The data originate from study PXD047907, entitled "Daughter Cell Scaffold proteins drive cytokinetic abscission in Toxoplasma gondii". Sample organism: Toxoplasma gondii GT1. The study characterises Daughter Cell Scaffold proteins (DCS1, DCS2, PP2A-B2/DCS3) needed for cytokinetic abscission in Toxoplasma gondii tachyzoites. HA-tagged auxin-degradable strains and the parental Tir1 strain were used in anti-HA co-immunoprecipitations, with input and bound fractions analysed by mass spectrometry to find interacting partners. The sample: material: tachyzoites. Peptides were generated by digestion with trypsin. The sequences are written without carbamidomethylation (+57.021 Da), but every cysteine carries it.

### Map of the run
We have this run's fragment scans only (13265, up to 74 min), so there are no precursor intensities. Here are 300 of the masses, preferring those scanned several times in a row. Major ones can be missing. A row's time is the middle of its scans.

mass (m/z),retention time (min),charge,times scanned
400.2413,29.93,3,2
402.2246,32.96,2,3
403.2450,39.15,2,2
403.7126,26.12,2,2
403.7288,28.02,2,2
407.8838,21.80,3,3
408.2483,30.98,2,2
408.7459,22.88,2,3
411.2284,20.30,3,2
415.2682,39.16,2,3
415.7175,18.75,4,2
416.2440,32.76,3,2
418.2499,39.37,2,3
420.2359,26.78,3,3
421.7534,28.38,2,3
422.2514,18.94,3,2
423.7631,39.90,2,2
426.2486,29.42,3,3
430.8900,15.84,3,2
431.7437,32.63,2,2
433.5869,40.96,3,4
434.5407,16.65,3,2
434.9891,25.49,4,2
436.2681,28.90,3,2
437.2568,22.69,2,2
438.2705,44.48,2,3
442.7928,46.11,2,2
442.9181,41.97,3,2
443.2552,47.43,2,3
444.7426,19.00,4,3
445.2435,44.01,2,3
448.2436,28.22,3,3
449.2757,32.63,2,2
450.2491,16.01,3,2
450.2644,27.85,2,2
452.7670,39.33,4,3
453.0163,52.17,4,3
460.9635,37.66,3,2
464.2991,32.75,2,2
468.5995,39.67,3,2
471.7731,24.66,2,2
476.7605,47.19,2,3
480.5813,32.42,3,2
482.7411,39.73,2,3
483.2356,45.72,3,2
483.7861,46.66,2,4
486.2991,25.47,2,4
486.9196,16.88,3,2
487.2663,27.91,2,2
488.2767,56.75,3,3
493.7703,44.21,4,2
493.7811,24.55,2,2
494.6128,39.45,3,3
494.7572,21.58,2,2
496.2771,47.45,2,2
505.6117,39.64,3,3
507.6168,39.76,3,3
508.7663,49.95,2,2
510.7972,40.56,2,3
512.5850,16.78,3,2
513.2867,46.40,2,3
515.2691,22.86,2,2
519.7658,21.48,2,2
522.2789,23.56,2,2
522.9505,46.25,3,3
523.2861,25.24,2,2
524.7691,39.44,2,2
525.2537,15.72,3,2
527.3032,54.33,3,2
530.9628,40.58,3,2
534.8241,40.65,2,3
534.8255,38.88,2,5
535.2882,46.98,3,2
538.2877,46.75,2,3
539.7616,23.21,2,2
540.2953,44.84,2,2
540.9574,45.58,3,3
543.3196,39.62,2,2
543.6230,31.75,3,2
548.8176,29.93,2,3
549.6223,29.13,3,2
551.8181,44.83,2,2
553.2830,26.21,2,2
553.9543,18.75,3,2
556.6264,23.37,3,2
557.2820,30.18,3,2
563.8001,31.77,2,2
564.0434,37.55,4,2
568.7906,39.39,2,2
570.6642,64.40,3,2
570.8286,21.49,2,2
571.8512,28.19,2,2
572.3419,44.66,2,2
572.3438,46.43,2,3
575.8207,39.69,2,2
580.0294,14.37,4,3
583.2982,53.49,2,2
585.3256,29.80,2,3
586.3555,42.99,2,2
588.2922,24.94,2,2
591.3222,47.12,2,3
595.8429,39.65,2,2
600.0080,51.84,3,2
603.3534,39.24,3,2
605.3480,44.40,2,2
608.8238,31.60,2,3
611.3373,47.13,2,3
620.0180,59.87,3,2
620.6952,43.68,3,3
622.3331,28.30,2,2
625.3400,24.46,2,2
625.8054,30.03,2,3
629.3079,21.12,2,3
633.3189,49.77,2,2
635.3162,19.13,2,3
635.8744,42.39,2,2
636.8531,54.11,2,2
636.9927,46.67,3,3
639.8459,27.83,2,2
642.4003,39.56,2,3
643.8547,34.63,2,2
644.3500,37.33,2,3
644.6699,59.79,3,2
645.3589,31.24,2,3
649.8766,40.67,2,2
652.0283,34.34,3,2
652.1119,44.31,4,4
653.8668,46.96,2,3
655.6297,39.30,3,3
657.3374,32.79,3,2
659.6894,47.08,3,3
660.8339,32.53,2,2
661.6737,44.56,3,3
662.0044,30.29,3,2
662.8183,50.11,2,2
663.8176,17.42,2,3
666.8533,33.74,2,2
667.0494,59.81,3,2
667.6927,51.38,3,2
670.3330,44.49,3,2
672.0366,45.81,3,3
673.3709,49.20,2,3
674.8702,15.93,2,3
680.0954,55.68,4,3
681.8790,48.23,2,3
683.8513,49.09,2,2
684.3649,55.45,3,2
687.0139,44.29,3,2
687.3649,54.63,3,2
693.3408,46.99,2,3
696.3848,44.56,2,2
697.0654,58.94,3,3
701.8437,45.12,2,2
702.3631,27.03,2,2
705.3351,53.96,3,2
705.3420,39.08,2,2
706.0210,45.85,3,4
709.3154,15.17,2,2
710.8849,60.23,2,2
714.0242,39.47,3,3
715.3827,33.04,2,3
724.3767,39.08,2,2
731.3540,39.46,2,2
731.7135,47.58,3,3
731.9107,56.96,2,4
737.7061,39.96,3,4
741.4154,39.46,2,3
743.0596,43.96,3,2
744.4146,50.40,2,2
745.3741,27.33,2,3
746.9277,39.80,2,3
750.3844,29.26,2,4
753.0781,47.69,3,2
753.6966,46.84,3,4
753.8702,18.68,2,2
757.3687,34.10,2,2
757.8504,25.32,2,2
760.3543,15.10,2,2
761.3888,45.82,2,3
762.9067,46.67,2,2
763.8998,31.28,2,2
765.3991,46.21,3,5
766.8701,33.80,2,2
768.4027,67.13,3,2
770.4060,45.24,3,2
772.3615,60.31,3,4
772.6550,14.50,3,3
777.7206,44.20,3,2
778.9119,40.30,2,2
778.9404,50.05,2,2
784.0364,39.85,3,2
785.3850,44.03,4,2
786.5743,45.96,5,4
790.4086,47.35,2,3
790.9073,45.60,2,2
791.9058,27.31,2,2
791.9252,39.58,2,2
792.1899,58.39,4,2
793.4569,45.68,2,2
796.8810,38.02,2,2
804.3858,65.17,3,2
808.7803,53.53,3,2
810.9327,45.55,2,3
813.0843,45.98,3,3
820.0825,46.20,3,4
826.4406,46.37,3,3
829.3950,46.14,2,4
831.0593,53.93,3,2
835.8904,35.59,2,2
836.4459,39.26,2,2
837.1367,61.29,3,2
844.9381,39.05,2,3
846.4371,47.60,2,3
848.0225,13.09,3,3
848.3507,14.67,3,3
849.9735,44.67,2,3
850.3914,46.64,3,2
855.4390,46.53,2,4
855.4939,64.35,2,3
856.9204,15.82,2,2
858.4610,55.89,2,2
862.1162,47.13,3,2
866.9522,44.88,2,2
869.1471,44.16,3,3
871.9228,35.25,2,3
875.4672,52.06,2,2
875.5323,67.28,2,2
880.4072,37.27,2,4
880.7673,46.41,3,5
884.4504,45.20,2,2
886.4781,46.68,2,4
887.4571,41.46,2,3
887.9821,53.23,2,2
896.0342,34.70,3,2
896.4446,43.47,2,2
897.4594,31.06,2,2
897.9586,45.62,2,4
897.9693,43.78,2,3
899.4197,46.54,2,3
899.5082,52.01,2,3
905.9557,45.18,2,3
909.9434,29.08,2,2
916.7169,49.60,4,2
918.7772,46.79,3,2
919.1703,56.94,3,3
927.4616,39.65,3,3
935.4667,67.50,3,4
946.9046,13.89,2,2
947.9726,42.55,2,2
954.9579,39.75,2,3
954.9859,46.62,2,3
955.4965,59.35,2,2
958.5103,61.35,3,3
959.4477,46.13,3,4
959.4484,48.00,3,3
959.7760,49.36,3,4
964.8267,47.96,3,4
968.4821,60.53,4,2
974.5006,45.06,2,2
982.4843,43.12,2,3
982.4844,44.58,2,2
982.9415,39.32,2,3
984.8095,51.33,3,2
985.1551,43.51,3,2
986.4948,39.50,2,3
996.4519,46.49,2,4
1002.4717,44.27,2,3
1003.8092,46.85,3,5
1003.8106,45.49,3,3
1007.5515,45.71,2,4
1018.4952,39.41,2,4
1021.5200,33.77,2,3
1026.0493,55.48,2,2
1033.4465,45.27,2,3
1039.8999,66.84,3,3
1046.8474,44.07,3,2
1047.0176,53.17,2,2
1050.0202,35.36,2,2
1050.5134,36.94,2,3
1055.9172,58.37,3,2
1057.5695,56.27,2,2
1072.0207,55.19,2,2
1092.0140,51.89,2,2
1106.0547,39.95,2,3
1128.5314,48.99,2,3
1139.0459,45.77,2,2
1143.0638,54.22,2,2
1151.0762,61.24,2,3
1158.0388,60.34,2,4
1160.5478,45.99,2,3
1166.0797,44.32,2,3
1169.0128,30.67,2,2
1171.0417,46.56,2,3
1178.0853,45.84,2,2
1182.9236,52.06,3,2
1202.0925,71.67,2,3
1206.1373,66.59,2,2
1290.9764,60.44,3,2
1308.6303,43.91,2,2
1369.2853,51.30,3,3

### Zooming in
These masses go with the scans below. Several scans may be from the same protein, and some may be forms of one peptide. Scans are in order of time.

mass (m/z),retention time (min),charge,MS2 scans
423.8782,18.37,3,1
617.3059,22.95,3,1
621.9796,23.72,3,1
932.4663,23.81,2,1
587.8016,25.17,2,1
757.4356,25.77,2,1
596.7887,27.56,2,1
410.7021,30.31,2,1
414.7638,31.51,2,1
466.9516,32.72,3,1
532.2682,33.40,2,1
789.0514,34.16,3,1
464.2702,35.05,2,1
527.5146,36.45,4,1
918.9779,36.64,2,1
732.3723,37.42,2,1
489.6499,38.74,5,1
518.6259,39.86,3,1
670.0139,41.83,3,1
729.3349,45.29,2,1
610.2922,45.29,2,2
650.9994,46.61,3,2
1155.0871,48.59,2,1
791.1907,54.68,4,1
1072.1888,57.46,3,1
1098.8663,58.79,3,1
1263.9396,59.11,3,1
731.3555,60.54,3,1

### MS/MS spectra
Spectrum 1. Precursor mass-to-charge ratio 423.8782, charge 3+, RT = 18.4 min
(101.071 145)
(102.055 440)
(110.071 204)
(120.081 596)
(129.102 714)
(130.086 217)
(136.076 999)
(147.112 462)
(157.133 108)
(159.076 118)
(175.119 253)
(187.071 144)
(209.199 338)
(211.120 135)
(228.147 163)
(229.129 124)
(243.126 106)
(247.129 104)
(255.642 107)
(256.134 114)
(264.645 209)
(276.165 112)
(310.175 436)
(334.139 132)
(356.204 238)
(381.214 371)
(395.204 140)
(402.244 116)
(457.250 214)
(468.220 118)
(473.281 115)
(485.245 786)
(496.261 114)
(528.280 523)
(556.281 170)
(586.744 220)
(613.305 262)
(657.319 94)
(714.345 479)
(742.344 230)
Fragment ions:
147.112  y1
310.175  y2
381.214  y3
528.280  y4
264.645  y4^2
657.319  y5
714.345  y6
228.147  b2
356.204  b3
485.245  b4
243.126  b4^2
556.281  b5
613.305  b6
742.344  b7
129.102  y1-H2O
130.086  y1-NH3
256.134  y4-NH3^2
211.120  b2-NH3
468.220  b4-NH3
457.250  a4
159.076  internal-GE-CO
187.071  internal-GE
334.139  internal-GEF
101.071  Imm-Q
102.055  Imm-E
120.081  Imm-F
136.076  Imm-Y
Top hit: ARQEAGEFAYK
Confidence: 99%
Other contenders: n/a
Source protein: Putative proteasome subunit alpha1 (TGGT1_242290, A0A125YL90)

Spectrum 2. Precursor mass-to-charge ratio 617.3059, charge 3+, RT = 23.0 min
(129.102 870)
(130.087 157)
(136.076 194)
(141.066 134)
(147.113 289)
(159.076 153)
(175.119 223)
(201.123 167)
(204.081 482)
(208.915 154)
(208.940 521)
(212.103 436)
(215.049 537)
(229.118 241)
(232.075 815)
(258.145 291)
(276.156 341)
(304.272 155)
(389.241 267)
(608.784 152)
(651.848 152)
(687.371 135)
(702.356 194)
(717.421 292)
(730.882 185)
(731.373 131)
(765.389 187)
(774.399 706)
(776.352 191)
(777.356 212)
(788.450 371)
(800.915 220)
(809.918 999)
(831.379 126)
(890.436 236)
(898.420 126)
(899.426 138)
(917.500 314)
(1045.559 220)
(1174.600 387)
Fragment ions:
147.113  y1
276.156  y2
389.241  y3
717.421  y6
788.450  y7
917.500  y8
1045.559  y9
1174.600  y10
651.848  y11^2
730.882  y13^2
774.399  y14^2
809.918  y15^2
232.075  b2
129.102  y1-H2O
130.087  y1-NH3
258.145  y2-H2O
765.389  y14-H2O^2
800.915  y15-H2O^2
204.081  a2
141.066  internal-AS-H2O
159.076  internal-AS
Top hit: ACASGTKEQEATNILEK
Confidence: 99%
Other contenders: n/a
Source protein: Putative proteasome subunit alpha1 (TGGT1_242290, A0A125YL90)

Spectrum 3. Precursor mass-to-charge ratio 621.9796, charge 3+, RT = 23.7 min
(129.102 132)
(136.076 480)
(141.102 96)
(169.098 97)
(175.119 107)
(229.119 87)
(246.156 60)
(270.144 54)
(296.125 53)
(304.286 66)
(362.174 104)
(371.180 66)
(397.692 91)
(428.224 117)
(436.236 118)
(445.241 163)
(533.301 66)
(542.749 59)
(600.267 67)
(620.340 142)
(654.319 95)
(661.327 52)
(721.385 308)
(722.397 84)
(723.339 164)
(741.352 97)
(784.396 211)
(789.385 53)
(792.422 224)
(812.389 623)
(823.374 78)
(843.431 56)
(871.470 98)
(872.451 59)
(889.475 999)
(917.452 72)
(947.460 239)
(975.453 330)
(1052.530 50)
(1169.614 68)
Fragment ions:
175.119  y1
533.301  y5
620.340  y6
721.385  y7
792.422  y8
889.475  y9
445.241  y9^2
1052.530  y10
428.224  b4
654.319  b6
741.352  b7
371.180  b7^2
812.389  b8
975.453  b9
871.470  y9-H2O
872.451  y9-NH3
436.236  y9-H2O^2
661.327  y13-H2O^2
723.339  b7-H2O
362.174  b7-H2O^2
397.692  b8-H2O^2
784.396  a8
947.460  a9
141.102  internal-PA-CO
169.098  internal-PA
270.144  internal-PAT
136.076  Imm-Y
Top hit: RSPSPESAYPATSSASLR
Confidence: 99%
Other contenders: n/a
Source protein: non-specific serine/threonine protein kinase (TGGT1_262730, S7UXU9)

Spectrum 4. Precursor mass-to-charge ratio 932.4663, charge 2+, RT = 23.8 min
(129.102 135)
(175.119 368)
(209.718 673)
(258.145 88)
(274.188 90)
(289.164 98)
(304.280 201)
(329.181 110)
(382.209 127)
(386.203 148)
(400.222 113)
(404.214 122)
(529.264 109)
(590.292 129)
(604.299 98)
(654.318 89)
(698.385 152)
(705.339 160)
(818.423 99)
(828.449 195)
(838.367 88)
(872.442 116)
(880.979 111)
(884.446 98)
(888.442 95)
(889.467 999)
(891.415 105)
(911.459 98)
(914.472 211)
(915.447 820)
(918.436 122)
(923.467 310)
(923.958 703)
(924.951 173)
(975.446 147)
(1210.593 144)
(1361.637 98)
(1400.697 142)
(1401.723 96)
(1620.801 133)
The same neutral mass as scan 3, at another charge and at about the same time. Shared peaks include scan 3's b6, b9, y1 and y9.
Fragment ions:
175.119  y1
889.467  y9
1210.593  y12
1620.801  y16
654.318  b6
975.446  b9
872.442  y9-NH3
923.467  parent-H2O^2
923.958  parent-NH3^2
Top hit: RSPSPESAYPATSSASLR
Confidence: 60%
Other contenders: n/a
Source protein: non-specific serine/threonine protein kinase (TGGT1_262730, S7UXU9), if the peptide is right

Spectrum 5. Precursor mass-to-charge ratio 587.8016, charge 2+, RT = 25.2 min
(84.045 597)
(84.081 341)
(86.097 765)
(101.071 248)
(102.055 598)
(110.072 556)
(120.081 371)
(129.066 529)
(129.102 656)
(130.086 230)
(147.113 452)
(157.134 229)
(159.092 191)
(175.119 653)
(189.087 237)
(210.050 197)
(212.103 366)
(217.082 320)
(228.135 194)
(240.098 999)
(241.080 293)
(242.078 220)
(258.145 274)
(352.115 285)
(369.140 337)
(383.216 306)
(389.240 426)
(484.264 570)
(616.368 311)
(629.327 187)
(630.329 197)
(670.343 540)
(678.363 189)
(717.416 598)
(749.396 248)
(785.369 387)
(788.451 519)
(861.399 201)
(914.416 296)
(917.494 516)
Relative to scan 2, this peptide measures about 675.31 Da lighter. Shared peaks include that scan's y1, y3, y6, y7 and y8.
Fragment ions:
147.113  y1
389.240  y3
616.368  y5
717.416  y6
788.451  y7
917.494  y8
129.102  y1-H2O
130.086  y1-NH3
258.145  y2-H2O
240.098  b2-H2O
241.080  b2-NH3
369.140  b3-H2O
102.055  a1
228.135  internal-NI
84.045  Imm-E-H2O
84.081  Imm-K-NH3
86.097  Imm-L/I
101.071  Imm-Q
Top hit: EQEATNILEK
Confidence: 99%
Other contenders: n/a
Source protein: Putative proteasome subunit alpha1 (TGGT1_242290, A0A125YL90)

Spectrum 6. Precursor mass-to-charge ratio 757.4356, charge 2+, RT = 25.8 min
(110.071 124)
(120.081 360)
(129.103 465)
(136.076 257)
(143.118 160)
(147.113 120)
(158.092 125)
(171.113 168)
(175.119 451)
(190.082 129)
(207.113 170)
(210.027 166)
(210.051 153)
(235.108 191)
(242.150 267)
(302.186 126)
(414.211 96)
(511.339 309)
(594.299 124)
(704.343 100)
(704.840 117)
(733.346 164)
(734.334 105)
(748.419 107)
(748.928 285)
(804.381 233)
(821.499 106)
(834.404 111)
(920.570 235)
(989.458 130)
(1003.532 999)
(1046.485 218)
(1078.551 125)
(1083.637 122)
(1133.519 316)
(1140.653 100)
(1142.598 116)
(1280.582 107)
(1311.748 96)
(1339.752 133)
Fragment ions:
175.119  y1
594.299  y5
1003.532  y9
171.113  b2
242.150  b3
511.339  b5
821.499  b8
920.570  b9
1083.637  b10
1140.653  b11
1339.752  b13
158.092  y1-NH3
414.211  y4-NH3
1142.598  y10-NH3
143.118  a2
1311.748  a13
136.076  Imm-Y
Top hit: VAALRPNVVYGQAR
Confidence: 99%
Other contenders: n/a
Source protein: Rhoptry kinase family protein ROP26 (Incomplete catalytic triad) (TGGT1_211260, S7UKG8)
Further peaks fit a co-eluting peptide: YAFSGGQATEAEQR [z=2] - b2 235.108, y6 733.346, y7 804.381, y10 1046.485, y11 1133.519, y12 1280.582

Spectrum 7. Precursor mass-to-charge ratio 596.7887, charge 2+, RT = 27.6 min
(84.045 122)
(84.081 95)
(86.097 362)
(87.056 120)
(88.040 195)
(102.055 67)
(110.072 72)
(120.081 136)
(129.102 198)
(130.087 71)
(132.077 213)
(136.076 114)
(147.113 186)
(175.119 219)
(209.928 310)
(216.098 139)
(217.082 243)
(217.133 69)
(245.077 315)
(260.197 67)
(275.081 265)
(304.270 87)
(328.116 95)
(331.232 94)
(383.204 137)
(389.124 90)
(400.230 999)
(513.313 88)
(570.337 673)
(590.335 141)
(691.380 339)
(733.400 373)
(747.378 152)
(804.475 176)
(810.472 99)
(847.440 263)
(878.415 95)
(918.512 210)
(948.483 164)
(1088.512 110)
Fragment ions:
147.113  y1
260.197  y2
331.232  y3
590.335  y5
691.380  y6
918.512  y8
275.081  b2
389.124  b3
129.102  y1-H2O
130.087  y1-NH3
87.056  a1
84.081  Imm-K-NH3
86.097  Imm-L/I
Top hit: NCNLTCVAIK
Confidence: 90%
Other contenders: n/a
Source protein: Putative proteasome subunit alpha1 (TGGT1_242290, A0A125YL90)

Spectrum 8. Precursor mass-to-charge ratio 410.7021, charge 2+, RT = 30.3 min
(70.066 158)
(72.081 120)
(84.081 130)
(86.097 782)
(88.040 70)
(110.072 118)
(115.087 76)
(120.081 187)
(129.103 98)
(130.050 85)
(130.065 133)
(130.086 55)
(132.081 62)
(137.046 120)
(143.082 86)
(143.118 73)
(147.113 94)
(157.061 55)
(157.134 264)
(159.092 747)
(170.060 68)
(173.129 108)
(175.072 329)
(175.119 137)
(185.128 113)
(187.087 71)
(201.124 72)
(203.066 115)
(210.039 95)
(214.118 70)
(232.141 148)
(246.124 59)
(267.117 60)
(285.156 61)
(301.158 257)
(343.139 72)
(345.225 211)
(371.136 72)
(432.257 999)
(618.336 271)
Fragment ions:
175.119  y1
232.141  y2
345.225  y3
432.257  y4
618.336  y5
203.066  b2
301.158  y5-NH3^2
371.136  b3-H2O
88.040  a1
175.072  a2
173.129  internal-SL-CO
201.124  internal-SL
86.097  Imm-L/I
159.092  Imm-W
Top hit: DSWSLGR
Confidence: 99%
Other contenders: n/a
Source protein: Rhoptry kinase family protein ROP26 (Incomplete catalytic triad) (TGGT1_211260, S7UKG8)

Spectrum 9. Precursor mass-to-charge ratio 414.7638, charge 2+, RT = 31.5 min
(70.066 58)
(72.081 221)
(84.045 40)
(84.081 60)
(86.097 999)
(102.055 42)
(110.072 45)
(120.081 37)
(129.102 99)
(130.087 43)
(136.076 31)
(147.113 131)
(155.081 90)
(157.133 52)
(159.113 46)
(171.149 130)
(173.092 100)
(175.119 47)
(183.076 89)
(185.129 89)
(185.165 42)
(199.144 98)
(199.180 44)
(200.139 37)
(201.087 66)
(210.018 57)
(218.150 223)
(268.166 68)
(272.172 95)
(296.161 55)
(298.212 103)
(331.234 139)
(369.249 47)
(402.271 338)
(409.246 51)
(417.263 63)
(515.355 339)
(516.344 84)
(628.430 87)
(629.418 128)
Fragment ions:
147.113  y1
218.150  y2
331.234  y3
402.271  y4
515.355  y5
201.087  b2
129.102  y1-H2O
130.087  y1-NH3
200.139  y2-H2O
183.076  b2-H2O
296.161  b3-H2O
409.246  b4-H2O
102.055  a1
173.092  a2
157.133  internal-AI-CO
185.129  internal-AI
298.212  internal-AIL
369.249  internal-AILA
84.045  Imm-E-H2O
84.081  Imm-K-NH3
86.097  Imm-L/I
Top hit: EAILALAK
Confidence: 60%
Other contenders: EAIIALAK, probability 35%
Source protein: non-specific serine/threonine protein kinase (TGGT1_262730, S7UXU9)

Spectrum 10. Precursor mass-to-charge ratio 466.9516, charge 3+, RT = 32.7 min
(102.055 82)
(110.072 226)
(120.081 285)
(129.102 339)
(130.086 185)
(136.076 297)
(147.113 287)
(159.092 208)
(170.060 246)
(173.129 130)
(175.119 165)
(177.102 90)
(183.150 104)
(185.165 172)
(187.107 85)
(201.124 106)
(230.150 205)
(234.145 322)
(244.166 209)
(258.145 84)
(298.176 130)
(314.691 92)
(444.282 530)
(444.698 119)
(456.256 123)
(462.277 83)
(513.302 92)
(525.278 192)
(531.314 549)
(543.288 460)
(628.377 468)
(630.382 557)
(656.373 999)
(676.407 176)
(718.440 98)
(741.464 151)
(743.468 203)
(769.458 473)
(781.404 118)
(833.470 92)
Fragment ions:
147.113  y1
234.145  y2
444.282  y4
531.314  y5
630.382  y6
743.468  y7
456.256  b4
543.288  b5
656.373  b6
769.458  b7
129.102  y1-H2O
130.086  y1-NH3
513.302  y5-H2O
525.278  b5-H2O
628.377  a6
741.464  a7
173.129  internal-SL-CO
187.107  internal-VS
201.124  internal-SL
298.176  internal-SPI
102.055  Imm-E
Top hit: ARVESLLVSPISK
Confidence: 99%
Other contenders: n/a
Source protein: RNA helicase (TGGT1_233520, S7V2Z5)

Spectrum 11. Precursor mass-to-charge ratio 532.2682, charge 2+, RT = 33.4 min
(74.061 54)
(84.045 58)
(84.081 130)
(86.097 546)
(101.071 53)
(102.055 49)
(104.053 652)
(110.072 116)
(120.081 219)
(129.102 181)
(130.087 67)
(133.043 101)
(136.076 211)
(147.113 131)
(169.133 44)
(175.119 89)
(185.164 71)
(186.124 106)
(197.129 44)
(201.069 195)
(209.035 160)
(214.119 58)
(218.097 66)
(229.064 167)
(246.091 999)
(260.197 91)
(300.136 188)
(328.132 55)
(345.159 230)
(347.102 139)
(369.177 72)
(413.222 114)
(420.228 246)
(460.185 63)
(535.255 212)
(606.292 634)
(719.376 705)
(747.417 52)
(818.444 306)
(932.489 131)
Fragment ions:
147.113  y1
260.197  y2
420.228  y3
535.255  y4
606.292  y5
719.376  y6
818.444  y7
932.489  y8
246.091  b2
345.159  b3
129.102  y1-H2O
130.087  y1-NH3
229.064  b2-NH3
328.132  b3-NH3
218.097  a2
186.124  internal-NV-CO
214.119  internal-NV
347.102  internal-ADC
460.185  internal-LADC
84.081  Imm-K-NH3
86.097  Imm-L/I
104.053  Imm-M
133.043  Imm-C(cam)
Top hit: MNVLADCLK
Confidence: 99%
Other contenders: n/a
Source protein: Ribosomal protein RPS15A (TGGT1_234450, S7UWC7)

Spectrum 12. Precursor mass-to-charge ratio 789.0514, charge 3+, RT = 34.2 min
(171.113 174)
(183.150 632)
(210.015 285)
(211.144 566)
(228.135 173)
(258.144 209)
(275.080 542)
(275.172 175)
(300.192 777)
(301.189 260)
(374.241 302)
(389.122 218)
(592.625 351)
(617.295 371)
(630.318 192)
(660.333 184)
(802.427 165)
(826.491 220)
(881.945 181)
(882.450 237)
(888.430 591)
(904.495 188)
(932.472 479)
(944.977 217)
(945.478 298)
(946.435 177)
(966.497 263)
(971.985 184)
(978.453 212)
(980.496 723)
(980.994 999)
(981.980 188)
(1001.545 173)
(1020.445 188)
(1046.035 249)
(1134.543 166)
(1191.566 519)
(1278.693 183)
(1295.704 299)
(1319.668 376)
Against scan 7, the neutral mass is about 1172.57 Da heavier. Shared peaks include that scan's b2 and b3. Shifted by that mass: that scan's y1 to 1319.668 (y12 here).
Fragment ions:
275.172  y2
374.241  y3
904.495  y8
1134.543  y10
1191.566  y11
1319.668  y12
660.333  y12^2
881.945  y16^2
932.472  y17^2
1046.035  y19^2
275.080  b2
389.122  b3
258.144  y2-NH3
980.496  y18-NH3^2
882.450  y16^2 isotope
980.994  y18-NH3^2 isotope
Top hit: NCNLTCVAIKGDDSACLVVQK
Confidence: 99%
Other contenders: n/a
Source protein: Putative proteasome subunit alpha1 (TGGT1_242290, A0A125YL90)

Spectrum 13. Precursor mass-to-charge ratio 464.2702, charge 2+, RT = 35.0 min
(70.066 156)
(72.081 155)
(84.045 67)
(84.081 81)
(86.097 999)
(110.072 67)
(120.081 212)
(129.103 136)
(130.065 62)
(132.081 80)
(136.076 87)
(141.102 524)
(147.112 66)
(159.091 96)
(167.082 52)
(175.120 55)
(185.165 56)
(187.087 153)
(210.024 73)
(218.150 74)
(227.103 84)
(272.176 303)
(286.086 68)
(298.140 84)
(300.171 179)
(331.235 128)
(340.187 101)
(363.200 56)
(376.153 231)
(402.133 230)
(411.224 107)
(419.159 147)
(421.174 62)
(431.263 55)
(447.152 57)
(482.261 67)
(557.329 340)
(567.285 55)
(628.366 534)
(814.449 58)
Fragment ions:
147.112  y1
218.150  y2
331.235  y3
557.329  y5
628.366  y6
814.449  y7
300.171  b2
129.103  y1-H2O
272.176  a2
227.103  internal-PE
298.140  internal-APE
340.187  internal-PEL
411.224  internal-APEL
70.066  Imm-P
84.045  Imm-E-H2O
84.081  Imm-K-NH3
86.097  Imm-L/I
159.091  Imm-W
Top hit: LWAPELAK
Confidence: 99%
Other contenders: n/a
Source protein: non-specific serine/threonine protein kinase (TGGT1_262730, S7UXU9)

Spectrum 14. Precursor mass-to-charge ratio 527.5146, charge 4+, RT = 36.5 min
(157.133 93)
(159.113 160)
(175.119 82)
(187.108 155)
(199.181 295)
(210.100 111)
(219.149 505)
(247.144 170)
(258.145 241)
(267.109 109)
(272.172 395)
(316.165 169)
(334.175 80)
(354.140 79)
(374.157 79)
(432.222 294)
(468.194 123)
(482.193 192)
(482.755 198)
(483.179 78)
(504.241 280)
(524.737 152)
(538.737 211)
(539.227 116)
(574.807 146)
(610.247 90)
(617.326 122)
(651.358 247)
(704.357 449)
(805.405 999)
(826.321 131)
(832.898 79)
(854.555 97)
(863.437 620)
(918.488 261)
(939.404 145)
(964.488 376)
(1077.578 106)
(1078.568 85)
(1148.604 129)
Fragment ions:
504.241  y4
617.326  y5
704.357  y6
805.405  y7
918.488  y8
832.898  y14^2
199.181  a2
354.140  internal-SEH
Top hit: ILSEHEVEDHLTSIAERE
Confidence: 90%
Other contenders: n/a
Source protein: Putative proteasome subunit alpha1 (TGGT1_242290, A0A125YL90)

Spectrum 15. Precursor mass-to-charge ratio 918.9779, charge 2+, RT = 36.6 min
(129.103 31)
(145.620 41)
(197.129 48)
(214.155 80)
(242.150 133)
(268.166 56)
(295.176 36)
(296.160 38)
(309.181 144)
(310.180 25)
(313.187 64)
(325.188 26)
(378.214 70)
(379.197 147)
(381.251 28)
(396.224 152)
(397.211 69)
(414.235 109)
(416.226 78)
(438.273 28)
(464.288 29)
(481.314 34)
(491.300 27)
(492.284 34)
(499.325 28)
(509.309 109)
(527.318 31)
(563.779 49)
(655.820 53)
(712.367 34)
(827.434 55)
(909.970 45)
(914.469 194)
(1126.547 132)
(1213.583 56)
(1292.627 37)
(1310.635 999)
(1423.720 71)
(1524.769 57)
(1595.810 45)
Fragment ions:
416.226  y4
827.434  y8
914.469  y9
1126.547  y11
563.779  y11^2
1213.583  y12
1310.635  y13
655.820  y13^2
1423.720  y14
712.367  y14^2
1524.769  y15
1595.810  y16
242.150  b2
313.187  b3
414.235  b4
527.318  b5
1292.627  y13-H2O
295.176  b3-H2O
296.160  b3-NH3
396.224  b4-H2O
397.211  b4-NH3
509.309  b5-H2O
214.155  a2
499.325  a5
909.970  parent-H2O^2
Top hit: QIATLPSPDSPLSNPGSR
Confidence: 99%
Other contenders: n/a
Source protein: non-specific serine/threonine protein kinase (TGGT1_262730, S7UXU9)

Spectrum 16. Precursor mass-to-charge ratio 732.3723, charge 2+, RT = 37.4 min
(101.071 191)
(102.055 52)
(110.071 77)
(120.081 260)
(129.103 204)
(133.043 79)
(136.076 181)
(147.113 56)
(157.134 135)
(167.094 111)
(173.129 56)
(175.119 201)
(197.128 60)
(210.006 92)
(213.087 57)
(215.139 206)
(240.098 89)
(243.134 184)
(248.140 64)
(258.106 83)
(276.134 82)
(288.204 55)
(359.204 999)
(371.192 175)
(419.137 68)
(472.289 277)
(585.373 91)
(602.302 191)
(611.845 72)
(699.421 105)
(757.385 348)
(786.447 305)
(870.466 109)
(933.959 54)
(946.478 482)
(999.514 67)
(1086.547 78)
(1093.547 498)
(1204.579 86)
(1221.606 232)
Fragment ions:
175.119  y1
359.204  y3
472.289  y4
585.373  y5
699.421  y6
786.447  y7
946.478  y8
1093.547  y9
1221.606  y10
243.134  b2
371.192  b3
1204.579  y10-NH3
602.302  y10-H2O^2
215.139  a2
248.140  internal-QF-CO
276.134  internal-QF
101.071  Imm-Q
102.055  Imm-E
120.081  Imm-F
133.043  Imm-C(cam)
Top hit: IEQFCSNLLPSR
Confidence: 99%
Other contenders: n/a
Source protein: Ribosomal protein RPS15A (TGGT1_234450, S7UWC7)

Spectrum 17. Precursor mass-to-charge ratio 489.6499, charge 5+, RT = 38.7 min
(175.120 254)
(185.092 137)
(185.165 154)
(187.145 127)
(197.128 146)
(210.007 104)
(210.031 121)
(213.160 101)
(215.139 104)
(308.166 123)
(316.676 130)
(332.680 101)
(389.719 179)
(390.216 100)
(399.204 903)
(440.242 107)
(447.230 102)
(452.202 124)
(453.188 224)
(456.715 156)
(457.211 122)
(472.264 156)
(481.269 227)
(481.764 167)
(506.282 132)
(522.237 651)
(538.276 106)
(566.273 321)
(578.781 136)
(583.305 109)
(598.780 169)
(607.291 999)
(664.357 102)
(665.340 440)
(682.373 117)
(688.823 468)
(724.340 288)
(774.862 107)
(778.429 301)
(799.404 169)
Fragment ions:
175.120  y1
399.204  y6^2
456.715  y7^2
522.237  y8^2
578.781  y9^2
607.291  y10^2
688.823  y11^2
724.340  y12^2
774.862  y13^2
583.305  b5
682.373  b6
598.780  y10-NH3^2
452.202  b4-H2O
453.188  b4-NH3
566.273  b5-NH3
664.357  b6-H2O
665.340  b6-NH3
332.680  b6-H2O^2
778.429  b7-NH3
389.719  b7-NH3^2
440.242  b8-NH3^2
185.165  internal-LV-CO
187.145  internal-LT-CO
197.128  internal-LT-H2O
213.160  internal-LV
215.139  internal-LT
Top hit: QFGHLVLTTAYGIMDHEEARR
Confidence: 99%
Other contenders: n/a
Source protein: Ribosomal protein RPS15A (TGGT1_234450, S7UWC7)

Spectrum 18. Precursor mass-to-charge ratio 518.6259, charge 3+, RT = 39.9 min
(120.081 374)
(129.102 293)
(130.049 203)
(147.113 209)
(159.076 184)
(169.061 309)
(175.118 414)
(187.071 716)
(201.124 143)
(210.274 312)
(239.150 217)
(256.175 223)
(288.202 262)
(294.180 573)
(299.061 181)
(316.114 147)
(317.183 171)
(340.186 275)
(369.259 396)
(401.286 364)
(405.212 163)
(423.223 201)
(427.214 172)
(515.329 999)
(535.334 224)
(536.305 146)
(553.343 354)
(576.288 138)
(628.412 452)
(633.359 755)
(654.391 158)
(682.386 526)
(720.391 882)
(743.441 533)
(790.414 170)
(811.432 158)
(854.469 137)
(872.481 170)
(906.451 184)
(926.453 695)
Fragment ions:
175.118  y1
288.202  y2
401.286  y3
515.329  y4
628.412  y5
743.441  y6
872.481  y7
256.175  b2
369.259  b3
553.343  b5
682.386  b6
811.432  b7
926.453  b8
854.469  y7-H2O
239.150  b2-NH3
120.081  b2-NH3^2
535.334  b5-H2O
654.391  a6
427.214  internal-LPSE
Top hit: VRLPSEEDLNLLR
Confidence: 99%
Other contenders: n/a
Source protein: Rhoptry kinase family protein ROP26 (Incomplete catalytic triad) (TGGT1_211260, S7UKG8)

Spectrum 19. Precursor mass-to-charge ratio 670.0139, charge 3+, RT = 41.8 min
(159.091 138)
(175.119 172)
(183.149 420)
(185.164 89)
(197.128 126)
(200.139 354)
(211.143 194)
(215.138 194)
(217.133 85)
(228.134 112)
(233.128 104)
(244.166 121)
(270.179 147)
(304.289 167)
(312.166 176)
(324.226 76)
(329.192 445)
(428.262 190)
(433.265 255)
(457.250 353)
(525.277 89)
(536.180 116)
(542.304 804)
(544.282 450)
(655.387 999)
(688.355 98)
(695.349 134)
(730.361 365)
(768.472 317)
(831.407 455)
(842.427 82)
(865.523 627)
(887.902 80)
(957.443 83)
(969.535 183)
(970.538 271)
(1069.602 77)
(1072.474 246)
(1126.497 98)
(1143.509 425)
Fragment ions:
175.119  y1
329.192  y3
428.262  y4
542.304  y5
655.387  y6
768.472  y7
865.523  y8
433.265  y8^2
695.349  b5
842.427  b6
957.443  b7
1072.474  b8
1143.509  b9
312.166  y3-NH3
525.277  y5-NH3
730.361  y13-NH3^2
183.149  internal-PI-CO
197.128  internal-VP
200.139  internal-LN-CO
211.143  internal-PI
228.134  internal-LN
324.226  internal-PIL
Top hit: KFQQYFDDAPILNVPGR
Confidence: 99%
Other contenders: n/a
Source protein: RNA helicase (TGGT1_233520, S7V2Z5)

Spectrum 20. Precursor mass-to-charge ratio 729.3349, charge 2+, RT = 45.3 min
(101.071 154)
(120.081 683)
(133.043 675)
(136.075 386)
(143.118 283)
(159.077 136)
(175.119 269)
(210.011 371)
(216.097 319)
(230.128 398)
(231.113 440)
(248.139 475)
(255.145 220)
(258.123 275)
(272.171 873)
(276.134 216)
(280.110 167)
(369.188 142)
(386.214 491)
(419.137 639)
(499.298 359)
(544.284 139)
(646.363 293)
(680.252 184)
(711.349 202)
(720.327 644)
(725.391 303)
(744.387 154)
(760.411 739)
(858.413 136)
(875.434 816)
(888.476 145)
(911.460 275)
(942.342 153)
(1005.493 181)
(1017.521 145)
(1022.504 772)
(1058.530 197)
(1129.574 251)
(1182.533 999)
Fragment ions:
175.119  y1
272.171  y2
386.214  y3
499.298  y4
646.363  y5
760.411  y6
875.434  y7
1022.504  y8
1182.533  y9
276.134  b2
255.145  y2-NH3
369.188  y3-NH3
858.413  y7-NH3
258.123  b2-H2O
419.137  b3-NH3
680.252  b5-H2O
942.342  b7-NH3
101.071  a1
248.139  a2
720.327  parent-H2O^2
120.081  Imm-F
133.043  Imm-C(cam)
Top hit: QFCFDNFLNPR
Confidence: 99%
Other contenders: n/a
Source protein: RNA helicase (TGGT1_233520, S7V2Z5)

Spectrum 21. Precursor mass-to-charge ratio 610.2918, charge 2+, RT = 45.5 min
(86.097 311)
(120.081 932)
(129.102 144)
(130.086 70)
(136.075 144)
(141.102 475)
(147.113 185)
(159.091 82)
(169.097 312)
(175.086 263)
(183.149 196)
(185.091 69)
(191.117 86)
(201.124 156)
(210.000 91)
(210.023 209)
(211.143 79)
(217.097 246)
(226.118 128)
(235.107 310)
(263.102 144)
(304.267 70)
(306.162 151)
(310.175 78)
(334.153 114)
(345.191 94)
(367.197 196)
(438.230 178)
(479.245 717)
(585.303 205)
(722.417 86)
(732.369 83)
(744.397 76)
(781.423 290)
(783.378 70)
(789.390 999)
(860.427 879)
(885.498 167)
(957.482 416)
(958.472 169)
Fragment ions:
147.113  y1
310.175  y2
367.197  y3
438.230  y4
585.303  y5
732.369  y6
789.390  y7
860.427  y8
957.482  y9
479.245  y9^2
263.102  b2
129.102  y1-H2O
130.086  y1-NH3
235.107  a2
141.102  internal-PA-CO
169.097  internal-PA
226.118  internal-PAG
120.081  Imm-F
136.075  Imm-Y
Top hit: FDPAGFFAGYK
Confidence: 99%
Other contenders: n/a
Source protein: Putative proteasome subunit alpha1 (TGGT1_242290, A0A125YL90)

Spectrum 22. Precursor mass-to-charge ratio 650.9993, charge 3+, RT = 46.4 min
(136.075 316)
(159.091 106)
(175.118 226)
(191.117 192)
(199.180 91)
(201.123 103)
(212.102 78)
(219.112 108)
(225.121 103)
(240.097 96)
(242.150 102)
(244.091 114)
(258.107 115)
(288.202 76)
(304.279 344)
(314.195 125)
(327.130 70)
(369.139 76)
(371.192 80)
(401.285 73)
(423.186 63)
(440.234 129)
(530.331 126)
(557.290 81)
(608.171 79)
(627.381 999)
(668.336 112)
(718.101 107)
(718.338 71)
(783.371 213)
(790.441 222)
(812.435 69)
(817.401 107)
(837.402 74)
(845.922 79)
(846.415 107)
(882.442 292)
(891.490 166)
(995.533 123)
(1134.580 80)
Fragment ions:
175.118  y1
288.202  y2
401.285  y3
530.331  y4
627.381  y5
314.195  y5^2
790.441  y6
891.490  y7
1134.580  y9
219.112  b2
718.338  b6
817.401  b7
191.117  a2
240.097  internal-EQ-H2O
244.091  internal-DQ
258.107  internal-EQ
371.192  internal-QEL
136.075  Imm-Y
Top hit: AFEQELVDQTYPEILR
Confidence: 99%
Other contenders: n/a
Source protein: RNA helicase (TGGT1_233520, S7V2Z5)

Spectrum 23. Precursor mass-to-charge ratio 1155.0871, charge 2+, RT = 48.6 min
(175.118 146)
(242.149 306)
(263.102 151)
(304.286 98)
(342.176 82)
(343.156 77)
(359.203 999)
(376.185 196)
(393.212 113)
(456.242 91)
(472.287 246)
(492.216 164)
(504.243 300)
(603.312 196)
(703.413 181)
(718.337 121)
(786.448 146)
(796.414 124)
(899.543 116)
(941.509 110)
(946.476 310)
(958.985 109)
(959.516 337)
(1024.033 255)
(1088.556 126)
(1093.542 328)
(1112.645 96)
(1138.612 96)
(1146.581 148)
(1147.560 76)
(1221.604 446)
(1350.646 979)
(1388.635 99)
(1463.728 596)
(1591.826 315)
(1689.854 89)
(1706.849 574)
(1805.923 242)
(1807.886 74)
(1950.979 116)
Against scan 16, the neutral mass is about 845.43 Da heavier. The peaks in common include that scan's y1, y3, y4, y7, y8, y9 and y10. Moved by the same mass: scan 16's b2 to 1088.556 (b9 here).
Fragment ions:
175.118  y1
359.203  y3
472.287  y4
786.448  y7
946.476  y8
1093.542  y9
1221.604  y10
1350.646  y11
1463.728  y12
1591.826  y13
796.414  y13^2
1706.849  y14
1805.923  y15
1024.033  y17^2
263.102  b2
376.185  b3
504.243  b4
603.312  b5
718.337  b6
959.516  b8
1088.556  b9
342.176  y3-NH3
958.985  y16-NH3^2
941.509  b8-H2O
242.149  internal-IQ
456.242  internal-DIQV
Top hit: FDIQVDKIEQFCSNLLPSR
Confidence: 99%
Other contenders: n/a
Source protein: Ribosomal protein RPS15A (TGGT1_234450, S7UWC7)

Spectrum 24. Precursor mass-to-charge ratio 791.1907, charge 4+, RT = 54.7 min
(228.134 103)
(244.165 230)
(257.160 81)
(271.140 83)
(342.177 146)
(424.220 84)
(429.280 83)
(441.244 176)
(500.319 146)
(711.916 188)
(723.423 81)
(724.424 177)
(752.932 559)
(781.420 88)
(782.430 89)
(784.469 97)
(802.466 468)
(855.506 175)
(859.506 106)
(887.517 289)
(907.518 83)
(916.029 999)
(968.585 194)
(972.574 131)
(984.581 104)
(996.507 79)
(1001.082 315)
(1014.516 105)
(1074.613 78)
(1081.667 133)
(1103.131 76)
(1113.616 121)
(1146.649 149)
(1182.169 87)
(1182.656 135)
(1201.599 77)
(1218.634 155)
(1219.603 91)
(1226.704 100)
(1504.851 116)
Fragment ions:
244.165  y2
429.280  y4
500.319  y5
784.469  y8
855.506  y9
968.585  y10
1081.667  y11
724.424  y15^2
1504.851  y16
752.932  y16^2
802.466  y17^2
887.517  y19^2
916.029  y20^2
972.574  y21^2
1001.082  y22^2
1074.613  y23^2
1103.131  y24^2
1146.649  y25^2
1182.169  y26^2
228.134  b3
342.177  b4
441.244  b5
1014.516  b12
907.518  y20-NH3^2
424.220  b5-NH3
781.420  b9-H2O
996.507  b12-H2O
1201.599  b14-NH3
257.160  internal-AGK
271.140  internal-VGN
782.430  b9-H2O isotope
Top hit: AVGNVASTVASGFGLGGLVGGATHLLANAVAGKPK
Confidence: 99%
Other contenders: n/a
Source protein: Transmembrane protein (TGGT1_242820, S7URS8)

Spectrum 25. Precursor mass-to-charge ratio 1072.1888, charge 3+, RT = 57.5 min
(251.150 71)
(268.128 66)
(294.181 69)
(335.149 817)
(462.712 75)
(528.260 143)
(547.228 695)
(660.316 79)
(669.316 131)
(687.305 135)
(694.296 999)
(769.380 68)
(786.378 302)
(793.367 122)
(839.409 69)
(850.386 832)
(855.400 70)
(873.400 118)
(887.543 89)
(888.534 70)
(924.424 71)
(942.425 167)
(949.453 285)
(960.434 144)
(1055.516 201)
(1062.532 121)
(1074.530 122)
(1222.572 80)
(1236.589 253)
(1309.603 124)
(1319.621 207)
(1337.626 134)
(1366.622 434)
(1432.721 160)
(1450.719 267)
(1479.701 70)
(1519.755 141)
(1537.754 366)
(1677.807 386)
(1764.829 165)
Fragment ions:
335.149  y2
547.228  y4
694.296  y5
793.367  y6
850.386  y7
949.453  y8
1062.532  y9
1222.572  y10
1309.603  y11
1366.622  y12
1479.701  y13
1677.807  y15
839.409  y15^2
1764.829  y16
251.150  b2
687.305  b6
786.378  b7
873.400  b8
960.434  b9
1236.589  b11
1337.626  b12
669.316  b12^2
1450.719  b13
1537.754  b14
769.380  b14^2
855.400  b8-H2O
942.425  b9-H2O
1055.516  b10-H2O
528.260  b10-H2O^2
1319.621  b12-H2O
660.316  b12-H2O^2
1432.721  b13-H2O
1519.755  b14-H2O
Top hit: HLDSSFVSSLYTLSPTIGSCLVGVFPDCR
Confidence: 99%
Other contenders: n/a
Source protein: Putative proteasome subunit alpha1 (TGGT1_242290, A0A125YL90)

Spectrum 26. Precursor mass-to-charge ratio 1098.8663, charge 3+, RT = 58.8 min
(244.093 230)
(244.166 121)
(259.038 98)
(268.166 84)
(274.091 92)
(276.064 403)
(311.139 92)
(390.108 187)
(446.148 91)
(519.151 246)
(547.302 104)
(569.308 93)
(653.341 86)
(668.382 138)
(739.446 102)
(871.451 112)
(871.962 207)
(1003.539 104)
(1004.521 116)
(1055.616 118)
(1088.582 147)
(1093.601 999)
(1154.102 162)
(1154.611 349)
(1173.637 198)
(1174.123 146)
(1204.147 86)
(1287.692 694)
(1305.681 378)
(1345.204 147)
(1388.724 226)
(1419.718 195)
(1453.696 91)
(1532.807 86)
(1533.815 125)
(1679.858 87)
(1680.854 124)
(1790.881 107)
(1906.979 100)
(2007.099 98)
Fragment ions:
244.166  y2
739.446  y6
1093.601  y9
547.302  y9^2
1305.681  y11
653.341  y11^2
1419.718  y12
1532.807  y13
1003.539  y17^2
1088.582  y19^2
1154.102  y20^2
1287.692  y23^2
1345.204  y24^2
1388.724  y25^2
276.064  b2
390.108  b3
519.151  b4
244.093  internal-NE
268.166  internal-PAV
446.148  internal-NESD
569.308  internal-PAVMGI
1154.611  y20^2 isotope
1533.815  y13 isotope
Top hit: DCNESDPAVMGIVVQFLNPDPQERPELPK
Confidence: 99%
Other contenders: n/a
Source protein: non-specific serine/threonine protein kinase (TGGT1_262730, S7UXU9)

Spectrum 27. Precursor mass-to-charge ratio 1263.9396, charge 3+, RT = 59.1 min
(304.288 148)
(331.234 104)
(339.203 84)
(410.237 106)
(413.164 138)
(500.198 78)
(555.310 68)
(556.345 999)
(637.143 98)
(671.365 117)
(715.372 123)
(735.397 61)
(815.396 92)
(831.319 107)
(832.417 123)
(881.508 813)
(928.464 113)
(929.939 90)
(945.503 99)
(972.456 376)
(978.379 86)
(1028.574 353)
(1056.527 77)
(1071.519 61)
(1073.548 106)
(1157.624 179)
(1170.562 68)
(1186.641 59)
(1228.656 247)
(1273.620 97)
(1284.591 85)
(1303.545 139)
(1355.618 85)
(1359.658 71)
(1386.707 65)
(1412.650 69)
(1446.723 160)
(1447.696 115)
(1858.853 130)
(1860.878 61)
Fragment ions:
331.234  y3
556.345  y5
671.365  y6
881.508  y8
1028.574  y9
1157.624  y10
1228.656  y11
1446.723  y13
1858.853  y17
929.939  y17^2
555.310  b5
832.417  b7
945.503  b8
1073.548  b10
1186.641  b11
815.396  b7-NH3
928.464  b8-NH3
1056.527  b10-NH3
339.203  internal-PQL
410.237  internal-PQLA
413.164  internal-PEGE
500.198  internal-PEGES
Top hit: ALEQLNYLGALDDEGELSPEGESMAEFPLDPQLAK
Confidence: 90%
Other contenders: n/a
Source protein: RNA helicase (TGGT1_233520, S7V2Z5)

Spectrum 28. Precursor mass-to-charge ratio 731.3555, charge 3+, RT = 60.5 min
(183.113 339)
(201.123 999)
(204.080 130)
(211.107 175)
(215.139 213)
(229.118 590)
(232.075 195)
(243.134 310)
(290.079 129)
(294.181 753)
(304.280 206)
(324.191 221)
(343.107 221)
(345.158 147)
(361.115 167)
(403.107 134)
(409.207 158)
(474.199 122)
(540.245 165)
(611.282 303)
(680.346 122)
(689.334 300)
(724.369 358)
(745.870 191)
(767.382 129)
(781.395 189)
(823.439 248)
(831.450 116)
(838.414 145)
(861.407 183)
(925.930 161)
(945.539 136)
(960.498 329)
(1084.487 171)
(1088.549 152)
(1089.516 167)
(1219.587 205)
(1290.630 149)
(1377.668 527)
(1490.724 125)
Fragment ions:
294.181  y2
409.207  y3
540.245  y4
611.282  y5
724.369  y6
823.439  y7
960.498  y8
1088.549  y9
1219.587  y10
1290.630  y11
1377.668  y12
689.334  y12^2
1490.724  y13
745.870  y13^2
781.395  y14^2
861.407  y15^2
925.930  y16^2
229.118  b2
211.107  b2-H2O
324.191  b3-H2O
201.123  a2
204.080  internal-CA-CO
215.139  internal-IE-CO
232.075  internal-CA
243.134  internal-IE
290.079  internal-EC
343.107  internal-ECA-H2O
345.158  internal-CAI
361.115  internal-ECA
474.199  internal-IECA
Top hit: EVIECAISAMQHVLAMDFK
Confidence: 99%
Other contenders: n/a
Source protein: Putative proteasome subunit alpha1 (TGGT1_242290, A0A125YL90)

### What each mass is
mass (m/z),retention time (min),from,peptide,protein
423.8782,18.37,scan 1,ARQEAGEFAYK,Putative proteasome subunit alpha1 (A0A125YL90)
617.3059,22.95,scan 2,ACASGTKEQEATNILEK,Putative proteasome subunit alpha1 (A0A125YL90)
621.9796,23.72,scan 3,RSPSPESAYPATSSASLR,non-specific serine/threonine protein kinase (S7UXU9)
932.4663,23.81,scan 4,RSPSPESAYPATSSASLR (uncertain),"non-specific serine/threonine protein kinase (S7UXU9), if the peptide is right"
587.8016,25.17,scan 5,EQEATNILEK,Putative proteasome subunit alpha1 (A0A125YL90)
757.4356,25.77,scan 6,VAALRPNVVYGQAR,Rhoptry kinase family protein ROP26 (Incomplete catalytic triad) (S7UKG8)
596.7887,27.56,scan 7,NCNLTCVAIK,Putative proteasome subunit alpha1 (A0A125YL90)
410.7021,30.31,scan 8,DSWSLGR,Rhoptry kinase family protein ROP26 (Incomplete catalytic triad) (S7UKG8)
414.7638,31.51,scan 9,EAILALAK (I or L uncertain),non-specific serine/threonine protein kinase (S7UXU9)
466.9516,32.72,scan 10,ARVESLLVSPISK,RNA helicase (S7V2Z5)
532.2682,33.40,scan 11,MNVLADCLK,Ribosomal protein RPS15A (S7UWC7)
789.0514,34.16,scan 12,NCNLTCVAIKGDDSACLVVQK,Putative proteasome subunit alpha1 (A0A125YL90)
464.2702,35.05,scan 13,LWAPELAK,non-specific serine/threonine protein kinase (S7UXU9)
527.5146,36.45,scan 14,ILSEHEVEDHLTSIAERE,Putative proteasome subunit alpha1 (A0A125YL90)
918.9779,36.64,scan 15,QIATLPSPDSPLSNPGSR,non-specific serine/threonine protein kinase (S7UXU9)
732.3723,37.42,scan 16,IEQFCSNLLPSR,Ribosomal protein RPS15A (S7UWC7)
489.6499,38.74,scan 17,QFGHLVLTTAYGIMDHEEARR,Ribosomal protein RPS15A (S7UWC7)
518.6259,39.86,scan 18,VRLPSEEDLNLLR,Rhoptry kinase family protein ROP26 (Incomplete catalytic triad) (S7UKG8)
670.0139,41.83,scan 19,KFQQYFDDAPILNVPGR,RNA helicase (S7V2Z5)
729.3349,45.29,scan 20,QFCFDNFLNPR,RNA helicase (S7V2Z5)
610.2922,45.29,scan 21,FDPAGFFAGYK,Putative proteasome subunit alpha1 (A0A125YL90)
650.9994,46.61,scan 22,AFEQELVDQTYPEILR,RNA helicase (S7V2Z5)
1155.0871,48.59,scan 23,FDIQVDKIEQFCSNLLPSR,Ribosomal protein RPS15A (S7UWC7)
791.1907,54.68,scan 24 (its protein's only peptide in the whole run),AVGNVASTVASGFGLGGLVGGATHLLANAVAGKPK,Transmembrane protein (S7URS8) (rests on one peptide)
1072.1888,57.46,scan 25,HLDSSFVSSLYTLSPTIGSCLVGVFPDCR,Putative proteasome subunit alpha1 (A0A125YL90)
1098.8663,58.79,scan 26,DCNESDPAVMGIVVQFLNPDPQERPELPK,non-specific serine/threonine protein kinase (S7UXU9)
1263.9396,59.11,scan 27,ALEQLNYLGALDDEGELSPEGESMAEFPLDPQLAK,RNA helicase (S7V2Z5)
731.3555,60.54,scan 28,EVIECAISAMQHVLAMDFK,Putative proteasome subunit alpha1 (A0A125YL90)

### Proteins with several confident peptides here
- Scans 1, 2, 5, 7, 12, 14, 21, 25 and 28: 9 peptides of Putative proteasome subunit alpha1 (TGGT1_242290, A0A125YL90). These scans cover residues 35-55, 67-95, 101-111, 161-188, 200-218 and 236-253 of its 253 residues.
- Scans 3, 9, 13, 15 and 26: 5 peptides of non-specific serine/threonine protein kinase (TGGT1_262730, S7UXU9). These scans cover residues 41-58, 110-127, 522-529, 578-585 and 648-676 of its 707 residues. Scan 4 may belong here too.
- Scans 6, 8 and 18: 3 peptides of Rhoptry kinase family protein ROP26 (Incomplete catalytic triad) (TGGT1_211260, S7UKG8). These scans cover residues 55-67 and 326-346 of its 435 residues.
- Scans 10, 19, 20, 22 and 27: 5 peptides of RNA helicase (TGGT1_233520, S7V2Z5). These scans cover residues 283-299, 434-446, 472-487, 522-556 and 630-640 of its 801 residues.
- Scans 11, 16, 17 and 23: 4 peptides of Ribosomal protein RPS15A (TGGT1_234450, S7UWC7). These scans cover residues 105-113 and 180-219 of its 231 residues.